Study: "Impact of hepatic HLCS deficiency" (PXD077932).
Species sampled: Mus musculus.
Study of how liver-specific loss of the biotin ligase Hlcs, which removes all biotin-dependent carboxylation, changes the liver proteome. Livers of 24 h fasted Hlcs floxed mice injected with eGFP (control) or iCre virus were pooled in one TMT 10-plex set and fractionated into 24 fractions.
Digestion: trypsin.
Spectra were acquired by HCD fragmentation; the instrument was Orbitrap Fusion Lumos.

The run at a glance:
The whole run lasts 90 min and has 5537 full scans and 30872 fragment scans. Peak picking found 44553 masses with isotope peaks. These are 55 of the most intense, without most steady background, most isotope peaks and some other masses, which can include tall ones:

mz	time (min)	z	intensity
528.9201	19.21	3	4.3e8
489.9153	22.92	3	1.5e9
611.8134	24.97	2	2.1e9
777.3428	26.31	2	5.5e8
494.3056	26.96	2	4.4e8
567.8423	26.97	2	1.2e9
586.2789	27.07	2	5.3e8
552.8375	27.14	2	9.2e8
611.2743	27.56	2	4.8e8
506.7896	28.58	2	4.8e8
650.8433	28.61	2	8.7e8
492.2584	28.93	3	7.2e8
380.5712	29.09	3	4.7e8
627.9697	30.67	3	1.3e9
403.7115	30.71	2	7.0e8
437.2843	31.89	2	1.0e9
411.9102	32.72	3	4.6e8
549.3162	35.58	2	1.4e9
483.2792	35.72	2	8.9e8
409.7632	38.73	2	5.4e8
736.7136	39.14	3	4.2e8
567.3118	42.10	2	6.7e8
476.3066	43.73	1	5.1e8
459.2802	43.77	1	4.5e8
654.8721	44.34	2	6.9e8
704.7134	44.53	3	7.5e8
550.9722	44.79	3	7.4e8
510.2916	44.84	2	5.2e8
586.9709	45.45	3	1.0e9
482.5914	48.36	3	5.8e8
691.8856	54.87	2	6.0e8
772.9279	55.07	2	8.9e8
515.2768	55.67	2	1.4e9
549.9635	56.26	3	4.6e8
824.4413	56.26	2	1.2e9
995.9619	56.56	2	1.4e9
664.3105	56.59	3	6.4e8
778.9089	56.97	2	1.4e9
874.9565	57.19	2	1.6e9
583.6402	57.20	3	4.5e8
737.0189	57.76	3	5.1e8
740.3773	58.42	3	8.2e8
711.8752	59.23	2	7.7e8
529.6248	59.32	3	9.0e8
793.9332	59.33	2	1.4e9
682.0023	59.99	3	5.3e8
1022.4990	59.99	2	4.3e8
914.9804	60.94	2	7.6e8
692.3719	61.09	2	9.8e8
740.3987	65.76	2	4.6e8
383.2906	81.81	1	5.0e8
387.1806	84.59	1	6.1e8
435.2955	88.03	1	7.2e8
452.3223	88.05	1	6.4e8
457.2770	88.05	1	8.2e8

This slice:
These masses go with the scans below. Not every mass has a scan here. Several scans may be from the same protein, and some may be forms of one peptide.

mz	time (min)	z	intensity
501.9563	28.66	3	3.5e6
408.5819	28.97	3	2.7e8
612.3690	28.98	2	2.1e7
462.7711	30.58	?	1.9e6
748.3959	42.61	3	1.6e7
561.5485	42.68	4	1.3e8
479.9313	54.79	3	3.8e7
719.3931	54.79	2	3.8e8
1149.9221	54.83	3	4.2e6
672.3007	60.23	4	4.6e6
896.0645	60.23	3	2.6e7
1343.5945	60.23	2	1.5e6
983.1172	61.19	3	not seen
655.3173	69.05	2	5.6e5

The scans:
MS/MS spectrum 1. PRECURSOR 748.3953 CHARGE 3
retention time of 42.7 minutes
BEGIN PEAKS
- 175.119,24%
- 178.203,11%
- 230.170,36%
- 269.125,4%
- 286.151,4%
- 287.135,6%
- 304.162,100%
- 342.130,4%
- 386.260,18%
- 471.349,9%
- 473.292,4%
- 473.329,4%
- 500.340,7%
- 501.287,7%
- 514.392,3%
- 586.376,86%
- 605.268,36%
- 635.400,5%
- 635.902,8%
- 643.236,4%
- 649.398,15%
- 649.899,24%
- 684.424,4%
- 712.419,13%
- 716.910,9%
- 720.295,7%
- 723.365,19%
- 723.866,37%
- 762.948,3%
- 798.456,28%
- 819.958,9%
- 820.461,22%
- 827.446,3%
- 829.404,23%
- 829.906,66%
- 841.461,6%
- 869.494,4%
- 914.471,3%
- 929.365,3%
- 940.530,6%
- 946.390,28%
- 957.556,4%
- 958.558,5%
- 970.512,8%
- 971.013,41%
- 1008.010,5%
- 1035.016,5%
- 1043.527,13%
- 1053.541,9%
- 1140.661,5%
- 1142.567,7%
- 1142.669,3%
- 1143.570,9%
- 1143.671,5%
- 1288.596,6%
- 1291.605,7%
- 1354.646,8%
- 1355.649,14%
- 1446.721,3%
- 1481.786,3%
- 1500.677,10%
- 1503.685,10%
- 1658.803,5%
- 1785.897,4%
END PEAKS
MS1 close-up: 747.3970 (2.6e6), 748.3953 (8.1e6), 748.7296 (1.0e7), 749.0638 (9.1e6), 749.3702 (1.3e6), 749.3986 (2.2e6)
Fragment annotation:
175.119 y1
304.162 y2
605.268 y4
720.295 y5
946.390 y7
723.365 y10 2+
829.404 y12 2+
471.349 b2
586.376 b3
798.456 b5
869.494 b6
940.530 b7
649.398 b8 2+
819.958 b11 2+
970.512 b13 2+
286.151 y2-H2O
287.135 y2-NH3
929.365 y7-NH3
342.130 internal PED
473.292 internal K[TMT6plex]D
500.340 internal AAK[TMT6plex]
643.236 internal PEDWD
712.419 internal PDAAK[TMT6plex]
230.170 intact tag
Candidate: IK[TMT6plex]DPDAAK[TMT6plex]PEDWDER 99%

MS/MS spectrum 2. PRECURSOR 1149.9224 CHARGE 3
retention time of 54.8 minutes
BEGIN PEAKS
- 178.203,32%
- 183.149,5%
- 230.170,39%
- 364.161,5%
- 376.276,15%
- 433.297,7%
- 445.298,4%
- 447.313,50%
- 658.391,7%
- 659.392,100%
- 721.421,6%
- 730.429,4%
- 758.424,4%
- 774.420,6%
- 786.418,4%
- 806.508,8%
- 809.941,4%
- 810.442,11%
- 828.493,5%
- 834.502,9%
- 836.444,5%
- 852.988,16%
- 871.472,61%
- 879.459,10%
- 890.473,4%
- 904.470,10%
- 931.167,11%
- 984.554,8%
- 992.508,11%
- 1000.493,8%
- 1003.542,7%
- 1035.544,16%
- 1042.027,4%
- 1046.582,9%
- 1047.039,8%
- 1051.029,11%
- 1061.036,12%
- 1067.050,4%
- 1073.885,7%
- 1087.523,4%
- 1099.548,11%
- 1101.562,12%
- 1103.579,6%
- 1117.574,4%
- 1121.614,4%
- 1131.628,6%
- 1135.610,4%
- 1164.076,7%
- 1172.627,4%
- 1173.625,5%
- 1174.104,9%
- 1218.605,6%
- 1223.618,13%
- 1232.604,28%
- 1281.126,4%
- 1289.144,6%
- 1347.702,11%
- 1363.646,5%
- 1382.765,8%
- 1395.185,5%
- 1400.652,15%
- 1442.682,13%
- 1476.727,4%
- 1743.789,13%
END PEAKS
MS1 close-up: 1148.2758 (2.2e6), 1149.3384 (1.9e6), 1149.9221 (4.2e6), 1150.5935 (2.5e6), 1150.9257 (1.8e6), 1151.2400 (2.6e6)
Fragment annotation:
376.276 y1
447.313 y2
659.392 y4
774.420 y5
871.472 y6
984.554 y7
1121.614 y8
1347.702 y10
852.988 y11 2+
1003.542 y13 2+
1174.104 y16 2+
1035.544 y21 3+
1073.885 y22 3+
1101.562 b8
1442.682 b11
1743.789 b13
1051.029 b14 2+
1099.548 b15 2+
1164.076 b16 2+
1232.604 b17 2+
1289.144 b18 2+
1395.185 b20 2+
1042.027 b14-H2O 2+
364.161 internal PEH
445.298 internal SK[TMT6plex]
721.421 internal K[TMT6plex]PEH
758.424 internal PTDSK[TMT6plex]
1000.493 internal PEDWDK[TMT6plex]
230.170 intact tag
Candidate: IDDPTDSK[TMT6plex]PEDWDK[TMT6plex]PEHIPDPDAK[TMT6plex] 99%

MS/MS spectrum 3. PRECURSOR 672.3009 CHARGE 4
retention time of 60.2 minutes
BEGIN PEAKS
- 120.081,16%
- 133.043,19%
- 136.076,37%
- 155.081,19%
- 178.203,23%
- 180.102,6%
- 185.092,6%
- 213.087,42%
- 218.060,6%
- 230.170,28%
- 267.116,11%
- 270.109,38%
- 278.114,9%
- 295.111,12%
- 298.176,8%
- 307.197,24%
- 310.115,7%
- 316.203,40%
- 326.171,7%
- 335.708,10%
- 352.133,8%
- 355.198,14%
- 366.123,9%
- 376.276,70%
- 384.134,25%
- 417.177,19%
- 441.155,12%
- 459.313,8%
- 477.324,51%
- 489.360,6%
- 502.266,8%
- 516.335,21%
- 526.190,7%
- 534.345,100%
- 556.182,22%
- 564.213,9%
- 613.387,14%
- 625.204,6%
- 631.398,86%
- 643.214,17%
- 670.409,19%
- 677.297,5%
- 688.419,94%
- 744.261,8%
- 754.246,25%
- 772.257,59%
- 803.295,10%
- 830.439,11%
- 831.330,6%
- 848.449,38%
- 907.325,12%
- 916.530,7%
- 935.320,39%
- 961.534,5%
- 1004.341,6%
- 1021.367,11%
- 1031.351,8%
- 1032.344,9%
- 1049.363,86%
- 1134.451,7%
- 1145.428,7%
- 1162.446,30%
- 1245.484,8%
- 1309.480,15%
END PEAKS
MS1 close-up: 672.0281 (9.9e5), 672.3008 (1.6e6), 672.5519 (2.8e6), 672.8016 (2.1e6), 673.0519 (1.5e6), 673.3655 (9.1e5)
Fragment annotation:
376.276 y1
477.324 y2
534.345 y3
631.398 y4
316.203 y4 2+
688.419 y5
848.449 y6
961.534 y7
384.134 b3
441.155 b4
556.182 b5
643.214 b6
772.257 b7
935.320 b8
1049.363 b9
1162.446 b10
1309.480 b11
459.313 y2-H2O
516.335 y3-H2O
613.387 y4-H2O
307.197 y4-H2O 2+
670.409 y5-H2O
335.708 y5-H2O 2+
830.439 y6-H2O
366.123 b3-H2O
625.204 b6-H2O
754.246 b7-H2O
1031.351 b9-H2O
1032.344 b9-NH3
1145.428 b10-NH3
1245.484 b11-CH4SO
744.261 a7
907.325 a8
1021.367 a9
1134.451 a10
155.081 internal GP
185.092 internal PD-CO
213.087 internal PD
218.060 internal C[Carbamidomethyl]G
267.116 internal M[Oxidation]F-CO
270.109 internal GPD
278.114 internal YN
295.111 internal M[Oxidation]F
310.115 internal HGD
326.171 internal PDI
352.133 internal M[Oxidation]FG
417.177 internal FGPD
120.081 Imm-F
133.043 Imm-C(cam)
136.076 Imm-Y
230.170 intact tag
Candidate: DMHGDSEYNIM[Oxidation]FGPDIC[Carbamidomethyl]GPGTK[TMT6plex] 98%

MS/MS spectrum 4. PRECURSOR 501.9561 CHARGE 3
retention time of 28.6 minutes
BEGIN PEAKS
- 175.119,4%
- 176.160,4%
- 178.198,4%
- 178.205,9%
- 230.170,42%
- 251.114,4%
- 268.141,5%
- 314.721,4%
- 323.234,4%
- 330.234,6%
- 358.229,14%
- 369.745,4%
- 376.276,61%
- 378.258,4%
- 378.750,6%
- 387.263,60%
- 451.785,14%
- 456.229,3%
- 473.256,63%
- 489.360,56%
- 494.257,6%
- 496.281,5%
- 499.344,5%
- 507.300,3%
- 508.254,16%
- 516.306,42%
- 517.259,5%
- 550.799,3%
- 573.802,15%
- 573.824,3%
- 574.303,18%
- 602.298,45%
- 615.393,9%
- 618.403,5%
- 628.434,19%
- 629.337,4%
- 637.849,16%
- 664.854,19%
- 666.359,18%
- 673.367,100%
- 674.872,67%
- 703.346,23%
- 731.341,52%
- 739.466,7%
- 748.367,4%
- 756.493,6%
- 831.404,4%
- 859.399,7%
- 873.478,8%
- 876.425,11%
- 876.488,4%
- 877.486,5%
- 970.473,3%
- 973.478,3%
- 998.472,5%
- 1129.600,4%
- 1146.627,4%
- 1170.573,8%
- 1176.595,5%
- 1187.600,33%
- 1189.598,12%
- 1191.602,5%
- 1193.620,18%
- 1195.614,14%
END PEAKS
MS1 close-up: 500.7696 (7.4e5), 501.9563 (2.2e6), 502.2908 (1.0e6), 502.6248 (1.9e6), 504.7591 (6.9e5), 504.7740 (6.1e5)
Fragment annotation:
376.276 y1
489.360 y2
323.234 y3 2+
387.263 y4 2+
451.785 y5 2+
516.306 y6 2+
1146.627 y7
573.824 y7 2+
358.229 b1
473.256 b2
602.298 b3
731.341 b4
859.399 b5
508.254 b6 2+
628.434 y3-NH3
314.721 y3-NH3 2+
756.493 y4-NH3
378.750 y4-NH3 2+
507.300 y6-H2O 2+
1129.600 y7-NH3
456.229 b2-NH3
998.472 b6-NH3
330.234 a1
574.303 a3
703.346 a4
831.404 a5
496.281 prec-NH3 3+
230.170 intact tag
Candidate: [TMT6plex]-QDEEQRLK[TMT6plex] 99%

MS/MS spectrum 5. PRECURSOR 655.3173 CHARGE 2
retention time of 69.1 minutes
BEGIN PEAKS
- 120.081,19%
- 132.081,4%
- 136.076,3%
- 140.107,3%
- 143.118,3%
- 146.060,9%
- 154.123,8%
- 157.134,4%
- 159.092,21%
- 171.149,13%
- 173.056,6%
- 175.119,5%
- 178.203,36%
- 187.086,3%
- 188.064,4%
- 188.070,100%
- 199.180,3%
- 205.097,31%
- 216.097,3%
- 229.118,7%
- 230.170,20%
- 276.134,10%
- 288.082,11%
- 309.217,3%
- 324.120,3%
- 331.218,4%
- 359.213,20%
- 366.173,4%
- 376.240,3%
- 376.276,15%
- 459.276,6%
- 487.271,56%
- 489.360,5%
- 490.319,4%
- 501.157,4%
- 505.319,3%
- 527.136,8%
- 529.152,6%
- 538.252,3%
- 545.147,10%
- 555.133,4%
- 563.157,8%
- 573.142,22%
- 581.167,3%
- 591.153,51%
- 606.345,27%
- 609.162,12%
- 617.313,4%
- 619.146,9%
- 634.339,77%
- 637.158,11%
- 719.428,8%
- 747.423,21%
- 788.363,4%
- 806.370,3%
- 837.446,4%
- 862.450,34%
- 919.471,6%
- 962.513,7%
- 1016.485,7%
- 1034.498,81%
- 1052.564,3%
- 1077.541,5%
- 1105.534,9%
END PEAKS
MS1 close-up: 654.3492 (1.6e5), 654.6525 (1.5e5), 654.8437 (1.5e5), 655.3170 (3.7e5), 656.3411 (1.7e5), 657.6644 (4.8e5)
Fragment annotation:
205.097 y1
276.134 y2
359.213 b1
487.271 b2
634.339 b3
747.423 b4
862.450 b5
919.471 b6
1034.498 b7
1105.534 b8
187.086 y1-H2O
617.313 b3-NH3
1016.485 b7-H2O
331.218 a1
459.276 a2
606.345 a3
719.428 a4
1077.541 a8
173.056 internal DG
229.118 internal LD
288.082 internal DGD
120.081 Imm-F
159.092 Imm-W
230.170 intact tag
Candidate: [TMT6plex]-EQFLDGDAW 99%

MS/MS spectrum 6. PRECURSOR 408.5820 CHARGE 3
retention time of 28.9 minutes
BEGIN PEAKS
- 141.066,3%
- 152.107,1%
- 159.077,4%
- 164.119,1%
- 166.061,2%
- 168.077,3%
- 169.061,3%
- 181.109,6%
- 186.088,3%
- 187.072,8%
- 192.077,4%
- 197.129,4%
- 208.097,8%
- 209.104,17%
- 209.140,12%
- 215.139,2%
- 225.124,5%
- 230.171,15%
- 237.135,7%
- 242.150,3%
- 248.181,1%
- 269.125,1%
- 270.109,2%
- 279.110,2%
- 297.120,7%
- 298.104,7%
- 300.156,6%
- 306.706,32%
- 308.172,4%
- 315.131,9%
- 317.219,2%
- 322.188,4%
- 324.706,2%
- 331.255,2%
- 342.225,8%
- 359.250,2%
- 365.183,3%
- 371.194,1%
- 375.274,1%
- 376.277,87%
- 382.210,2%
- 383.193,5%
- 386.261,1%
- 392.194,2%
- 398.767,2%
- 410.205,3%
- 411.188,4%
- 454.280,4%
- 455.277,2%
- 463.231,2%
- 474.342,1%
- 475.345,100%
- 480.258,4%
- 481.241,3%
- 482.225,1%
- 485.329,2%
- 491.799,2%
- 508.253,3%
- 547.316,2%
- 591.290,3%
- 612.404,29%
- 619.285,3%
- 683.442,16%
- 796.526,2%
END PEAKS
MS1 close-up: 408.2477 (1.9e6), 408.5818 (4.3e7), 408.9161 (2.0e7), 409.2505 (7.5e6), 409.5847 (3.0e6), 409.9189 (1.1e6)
Fragment annotation:
376.277 y1
475.345 y2
612.404 y3
306.706 y3 2+
683.442 y4
342.225 y4 2+
796.526 y5
398.767 y5 2+
491.799 y7 2+
242.150 b2
359.250 y1-NH3
454.280 y6-H2O 2+
547.316 y8-NH3 2+
225.124 b2-NH3
410.205 b4-H2O
411.188 b4-NH3
159.077 internal GE-CO
169.061 internal GE-H2O
181.109 internal AH-CO
186.088 internal QG
187.072 internal GE
209.104 internal AH
209.140 internal HV-CO
237.135 internal HV
297.120 internal QGE-H2O
300.156 internal GEI
308.172 internal AHV
315.131 internal QGE
322.188 internal IAH
371.194 internal GEIA
230.171 intact tag
Candidate: LQGEIAHVK[TMT6plex] 99%

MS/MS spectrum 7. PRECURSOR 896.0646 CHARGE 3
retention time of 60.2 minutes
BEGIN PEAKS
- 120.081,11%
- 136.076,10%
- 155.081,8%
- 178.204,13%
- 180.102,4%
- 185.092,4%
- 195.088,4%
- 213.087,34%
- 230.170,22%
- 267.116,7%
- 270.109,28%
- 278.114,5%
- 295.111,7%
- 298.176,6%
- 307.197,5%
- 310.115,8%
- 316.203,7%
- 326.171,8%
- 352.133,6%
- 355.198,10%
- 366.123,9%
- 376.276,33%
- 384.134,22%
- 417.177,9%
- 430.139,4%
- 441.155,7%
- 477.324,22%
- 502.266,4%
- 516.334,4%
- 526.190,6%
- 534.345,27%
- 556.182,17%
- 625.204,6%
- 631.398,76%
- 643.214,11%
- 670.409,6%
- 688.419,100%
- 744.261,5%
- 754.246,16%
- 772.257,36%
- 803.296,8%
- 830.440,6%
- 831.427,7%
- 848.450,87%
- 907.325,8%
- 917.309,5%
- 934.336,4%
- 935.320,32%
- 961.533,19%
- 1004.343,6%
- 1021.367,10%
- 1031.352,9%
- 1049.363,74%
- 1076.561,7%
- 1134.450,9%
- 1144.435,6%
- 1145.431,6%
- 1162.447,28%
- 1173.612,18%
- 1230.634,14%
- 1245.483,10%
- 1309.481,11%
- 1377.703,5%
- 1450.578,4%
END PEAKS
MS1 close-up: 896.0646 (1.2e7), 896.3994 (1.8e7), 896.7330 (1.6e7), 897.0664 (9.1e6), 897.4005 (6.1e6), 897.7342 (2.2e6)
The same neutral mass as scan 3, in a different charge state and at about the same time. The peaks in common include that scan's y1, y2, y3, y4, y4 2+, y5, y6 and y7.
Fragment annotation:
376.276 y1
477.324 y2
534.345 y3
631.398 y4
316.203 y4 2+
688.419 y5
848.450 y6
961.533 y7
1076.561 y8
1173.612 y9
1230.634 y10
1377.703 y11
384.134 b3
441.155 b4
556.182 b5
643.214 b6
772.257 b7
935.320 b8
1049.363 b9
1162.447 b10
1309.481 b11
516.334 y3-H2O
307.197 y4-H2O 2+
670.409 y5-H2O
830.440 y6-H2O
831.427 y6-NH3
366.123 b3-H2O
625.204 b6-H2O
754.246 b7-H2O
917.309 b8-H2O
1031.352 b9-H2O
1144.435 b10-H2O
1145.431 b10-NH3
1245.483 b11-CH4SO
744.261 a7
907.325 a8
1021.367 a9
1134.450 a10
155.081 internal GP
185.092 internal PD-CO
195.088 internal HG
213.087 internal PD
267.116 internal M[Oxidation]F-CO
270.109 internal GPD
278.114 internal YN
295.111 internal M[Oxidation]F
310.115 internal HGD
326.171 internal PDI
352.133 internal M[Oxidation]FG
417.177 internal FGPD
120.081 Imm-F
136.076 Imm-Y
230.170 intact tag
Candidate: DMHGDSEYNIM[Oxidation]FGPDIC[Carbamidomethyl]GPGTK[TMT6plex] 99%

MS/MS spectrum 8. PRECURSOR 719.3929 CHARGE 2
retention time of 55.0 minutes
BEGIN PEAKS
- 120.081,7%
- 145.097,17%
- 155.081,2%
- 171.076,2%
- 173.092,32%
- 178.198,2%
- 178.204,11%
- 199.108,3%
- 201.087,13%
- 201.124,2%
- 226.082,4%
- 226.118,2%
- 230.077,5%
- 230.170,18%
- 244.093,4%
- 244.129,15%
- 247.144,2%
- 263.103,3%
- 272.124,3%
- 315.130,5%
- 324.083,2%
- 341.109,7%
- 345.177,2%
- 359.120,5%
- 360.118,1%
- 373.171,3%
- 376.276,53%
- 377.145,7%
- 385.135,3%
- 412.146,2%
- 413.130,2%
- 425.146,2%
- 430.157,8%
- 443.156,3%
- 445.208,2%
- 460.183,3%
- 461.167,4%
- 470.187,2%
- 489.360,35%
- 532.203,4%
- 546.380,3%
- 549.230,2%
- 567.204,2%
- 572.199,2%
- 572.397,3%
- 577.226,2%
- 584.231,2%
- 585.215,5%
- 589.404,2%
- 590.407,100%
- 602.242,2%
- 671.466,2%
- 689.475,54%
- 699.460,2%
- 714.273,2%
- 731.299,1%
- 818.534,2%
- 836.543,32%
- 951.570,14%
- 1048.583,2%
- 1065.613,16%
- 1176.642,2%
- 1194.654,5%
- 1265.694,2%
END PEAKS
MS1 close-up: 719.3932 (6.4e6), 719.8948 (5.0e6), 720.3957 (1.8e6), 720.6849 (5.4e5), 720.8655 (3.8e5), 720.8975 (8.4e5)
Fragment annotation:
376.276 y1
489.360 y2
590.407 y3
689.475 y4
836.543 y5
951.570 y6
1065.613 y7
1194.654 y8
1265.694 y9
173.092 b2
244.129 b3
373.171 b4
602.242 b6
572.397 y3-H2O
671.466 y4-H2O
818.534 y5-H2O
1048.583 y7-NH3
1176.642 y8-H2O
155.081 b2-H2O
226.118 b3-H2O
470.187 b5-NH3
584.231 b6-H2O
585.215 b6-NH3
731.299 b7-H2O
145.097 a2
345.177 a4
201.087 internal AE
201.124 internal VT
226.082 internal EN-H2O
230.077 internal ND
244.093 internal EN
247.144 internal FV
263.103 internal DF
272.124 internal AAE
315.130 internal AEN
341.109 internal END-H2O
359.120 internal END
377.145 internal NDF
430.157 internal AEND
120.081 Imm-F
230.170 intact tag
Candidate: TAAENDFVTLK[TMT6plex] 99%

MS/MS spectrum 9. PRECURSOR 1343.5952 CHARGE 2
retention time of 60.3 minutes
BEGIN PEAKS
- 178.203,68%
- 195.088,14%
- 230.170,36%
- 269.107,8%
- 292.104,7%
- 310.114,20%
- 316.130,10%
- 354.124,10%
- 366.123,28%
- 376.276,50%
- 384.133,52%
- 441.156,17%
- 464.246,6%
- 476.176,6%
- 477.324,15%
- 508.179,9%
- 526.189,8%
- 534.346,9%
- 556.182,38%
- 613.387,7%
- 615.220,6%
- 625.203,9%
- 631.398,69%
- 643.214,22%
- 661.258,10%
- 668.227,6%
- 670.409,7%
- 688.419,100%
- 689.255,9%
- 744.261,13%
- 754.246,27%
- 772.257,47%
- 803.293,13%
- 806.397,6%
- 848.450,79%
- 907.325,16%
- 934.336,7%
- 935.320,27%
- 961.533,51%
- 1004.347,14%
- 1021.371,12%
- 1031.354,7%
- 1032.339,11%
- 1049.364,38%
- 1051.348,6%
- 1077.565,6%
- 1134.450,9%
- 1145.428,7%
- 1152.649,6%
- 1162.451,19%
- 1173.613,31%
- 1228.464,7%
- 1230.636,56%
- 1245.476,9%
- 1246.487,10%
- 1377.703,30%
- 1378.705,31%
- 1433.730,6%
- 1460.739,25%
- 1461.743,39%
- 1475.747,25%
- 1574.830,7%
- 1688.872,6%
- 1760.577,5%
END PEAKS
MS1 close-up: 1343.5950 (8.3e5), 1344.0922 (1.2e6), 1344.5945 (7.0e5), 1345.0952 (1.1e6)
Same neutral mass as scan 3, in a different charge state and at about the same time. Recurring here: that scan's b10, y1, y2, y3, y4, y5, y6 and y7.
Fragment annotation:
376.276 y1
477.324 y2
534.346 y3
631.398 y4
688.419 y5
848.450 y6
961.533 y7
1173.613 y9
1230.636 y10
1377.703 y11
384.133 b3
441.156 b4
556.182 b5
643.214 b6
772.257 b7
935.320 b8
1049.364 b9
1162.451 b10
613.387 y4-H2O
670.409 y5-H2O
1460.739 y12-CH4SO
366.123 b3-H2O
625.203 b6-H2O
754.246 b7-H2O
1031.354 b9-H2O
1032.339 b9-NH3
1145.428 b10-NH3
1245.476 b11-CH4SO
615.220 a6
744.261 a7
907.325 a8
1021.371 a9
1134.450 a10
195.088 internal HG
269.107 internal MH
310.114 internal HGD
230.170 intact tag
1246.487 b11-CH4SO iso1
1378.705 y11 iso1
1461.743 y12-CH4SO iso1
Candidate: DMHGDSEYNIM[Oxidation]FGPDIC[Carbamidomethyl]GPGTK[TMT6plex] 99%

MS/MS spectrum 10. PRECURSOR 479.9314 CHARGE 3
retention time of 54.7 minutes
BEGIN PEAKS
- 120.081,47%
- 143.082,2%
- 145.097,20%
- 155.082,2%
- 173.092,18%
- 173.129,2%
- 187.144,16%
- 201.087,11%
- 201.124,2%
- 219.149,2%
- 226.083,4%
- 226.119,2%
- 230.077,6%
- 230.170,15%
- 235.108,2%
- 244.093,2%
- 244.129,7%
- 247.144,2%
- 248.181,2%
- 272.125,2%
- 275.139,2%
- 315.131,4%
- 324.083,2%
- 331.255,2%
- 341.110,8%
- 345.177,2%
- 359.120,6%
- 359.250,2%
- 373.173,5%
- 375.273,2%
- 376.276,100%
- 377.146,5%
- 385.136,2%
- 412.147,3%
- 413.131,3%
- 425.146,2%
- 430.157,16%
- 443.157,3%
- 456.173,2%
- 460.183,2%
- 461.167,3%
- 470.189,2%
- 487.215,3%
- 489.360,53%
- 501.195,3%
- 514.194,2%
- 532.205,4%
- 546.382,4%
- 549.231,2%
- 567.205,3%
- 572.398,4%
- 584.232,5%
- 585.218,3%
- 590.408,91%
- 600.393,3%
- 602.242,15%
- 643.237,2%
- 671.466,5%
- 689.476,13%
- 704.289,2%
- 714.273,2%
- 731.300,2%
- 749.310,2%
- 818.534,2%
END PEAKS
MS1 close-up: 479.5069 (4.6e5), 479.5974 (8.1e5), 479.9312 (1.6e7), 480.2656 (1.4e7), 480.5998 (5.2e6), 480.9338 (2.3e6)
Same neutral mass as scan 8, in a different charge state and at about the same time. The peaks in common include scan 8's b2, b3, b4, b6, y1, y2, y3 and y4.
Fragment annotation:
376.276 y1
489.360 y2
590.408 y3
689.476 y4
173.092 b2
244.129 b3
373.173 b4
487.215 b5
602.242 b6
749.310 b7
359.250 y1-NH3
572.398 y3-H2O
671.466 y4-H2O
818.534 y5-H2O
155.082 b2-H2O
226.119 b3-H2O
470.189 b5-NH3
584.232 b6-H2O
585.218 b6-NH3
731.300 b7-H2O
145.097 a2
345.177 a4
143.082 internal AA
173.129 internal VT-CO
201.087 internal AE
201.124 internal VT
219.149 internal FV-CO
226.083 internal EN-H2O
230.077 internal ND
244.093 internal EN
247.144 internal FV
272.125 internal AAE
315.131 internal AEN
341.110 internal END-H2O
359.120 internal END
377.146 internal NDF
430.157 internal AEND
120.081 Imm-F
230.170 intact tag
Candidate: TAAENDFVTLK[TMT6plex] 99%

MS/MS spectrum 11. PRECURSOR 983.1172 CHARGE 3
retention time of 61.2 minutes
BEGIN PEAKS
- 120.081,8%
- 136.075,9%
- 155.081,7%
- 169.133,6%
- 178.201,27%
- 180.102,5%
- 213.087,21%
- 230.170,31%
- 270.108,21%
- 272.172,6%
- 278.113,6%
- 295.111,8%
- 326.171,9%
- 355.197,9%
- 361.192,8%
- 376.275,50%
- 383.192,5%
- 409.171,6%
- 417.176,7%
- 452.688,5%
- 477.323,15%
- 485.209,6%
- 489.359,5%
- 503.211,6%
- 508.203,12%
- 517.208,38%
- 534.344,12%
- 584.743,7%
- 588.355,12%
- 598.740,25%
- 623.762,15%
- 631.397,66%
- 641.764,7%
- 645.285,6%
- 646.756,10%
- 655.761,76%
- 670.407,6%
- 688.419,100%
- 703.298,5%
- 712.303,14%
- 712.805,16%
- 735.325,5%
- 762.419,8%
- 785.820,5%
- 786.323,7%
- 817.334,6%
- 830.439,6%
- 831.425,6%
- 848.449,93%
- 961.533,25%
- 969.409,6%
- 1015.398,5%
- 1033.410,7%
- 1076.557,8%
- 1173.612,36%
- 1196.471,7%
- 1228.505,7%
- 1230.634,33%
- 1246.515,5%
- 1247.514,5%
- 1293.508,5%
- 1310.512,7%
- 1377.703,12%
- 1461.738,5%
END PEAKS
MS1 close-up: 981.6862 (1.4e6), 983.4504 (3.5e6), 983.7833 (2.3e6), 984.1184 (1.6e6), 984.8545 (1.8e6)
Against scan 9, this peptide measures about 261.15 Da heavier. The peaks in common include that scan's y3, y4, y5, y6, y7, y9, y10 and y11. Shifted by that mass: that scan's b3 to 645.285, b5 to 817.334, b7 to 1033.410, b8 to 1196.471, b9 to 1310.512.
Fragment annotation:
376.275 y1
477.323 y2
534.344 y3
631.397 y4
688.419 y5
848.449 y6
961.533 y7
1076.557 y8
1173.612 y9
1230.634 y10
1377.703 y11
645.285 b3
817.334 b5
409.171 b5 2+
452.688 b6 2+
1033.410 b7
517.208 b7 2+
1196.471 b8
598.740 b8 2+
1310.512 b9
655.761 b9 2+
712.303 b10 2+
785.820 b11 2+
670.407 y5-H2O
830.439 y6-H2O
831.425 y6-NH3
1015.398 b7-H2O
508.203 b7-H2O 2+
646.756 b9-H2O 2+
703.298 b10-H2O 2+
155.081 internal GP
213.087 internal PD
270.108 internal GPD
278.113 internal YN
295.111 internal M[Oxidation]F
326.171 internal PDI
383.192 internal GPDI
417.176 internal FGPD
120.081 Imm-F
136.075 Imm-Y
230.170 intact tag
712.805 b10 2+ iso1
786.323 b11 2+ iso1
Candidate: [TMT6plex]-DM[Dioxidation]HGDSEYNIM[Oxidation]FGPDIC[Carbamidomethyl]GPGTK[TMT6plex] 85% / another sequence or form 15%

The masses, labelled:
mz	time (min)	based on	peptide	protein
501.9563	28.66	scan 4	[TMT6plex]-QDEEQRLK[TMT6plex]	Calr
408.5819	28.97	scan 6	LQGEIAHVK[TMT6plex]	KRT2 of Homo sapiens (or a close relative), a contaminant
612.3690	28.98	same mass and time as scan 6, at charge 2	LQGEIAHVK[TMT6plex]	KRT2 of Homo sapiens (or a close relative), a contaminant
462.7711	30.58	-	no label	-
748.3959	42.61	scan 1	IK[TMT6plex]DPDAAK[TMT6plex]PEDWDER	Calr
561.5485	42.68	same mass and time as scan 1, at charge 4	IK[TMT6plex]DPDAAK[TMT6plex]PEDWDER	Calr
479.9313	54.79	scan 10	TAAENDFVTLK[TMT6plex]	KRT2 of Homo sapiens (or a close relative), a contaminant
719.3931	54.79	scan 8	TAAENDFVTLK[TMT6plex]	KRT2 of Homo sapiens (or a close relative), a contaminant
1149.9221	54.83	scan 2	IDDPTDSK[TMT6plex]PEDWDK[TMT6plex]PEHIPDPDAK[TMT6plex]	Calr
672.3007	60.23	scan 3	DMHGDSEYNIM[Oxidation]FGPDIC[Carbamidomethyl]GPGTK[TMT6plex]	Calr
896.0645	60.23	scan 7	DMHGDSEYNIM[Oxidation]FGPDIC[Carbamidomethyl]GPGTK[TMT6plex]	Calr
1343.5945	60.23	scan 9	DMHGDSEYNIM[Oxidation]FGPDIC[Carbamidomethyl]GPGTK[TMT6plex]	Calr
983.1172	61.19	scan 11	[TMT6plex]-DM[Dioxidation]HGDSEYNIM[Oxidation]FGPDIC[Carbamidomethyl]GPGTK[TMT6plex]	Calr
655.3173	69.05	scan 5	[TMT6plex]-EQFLDGDAW	Calr

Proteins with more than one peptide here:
- Scans 1, 2, 3, 4, 5, 7, 9 and 11: 5 peptides of Calreticulin (Calr, P14211). These scans cover residues 25-33, 121-142, 208-222, 225-248 and 361-368 of its 416 residues.
- Scans 6, 8 and 10: 2 peptides of Keratin, type II cytoskeletal 2 epidermal (KRT2, P35908, Homo sapiens), a common contaminant. These scans cover residues 276-286 and 406-414 of its 639 residues.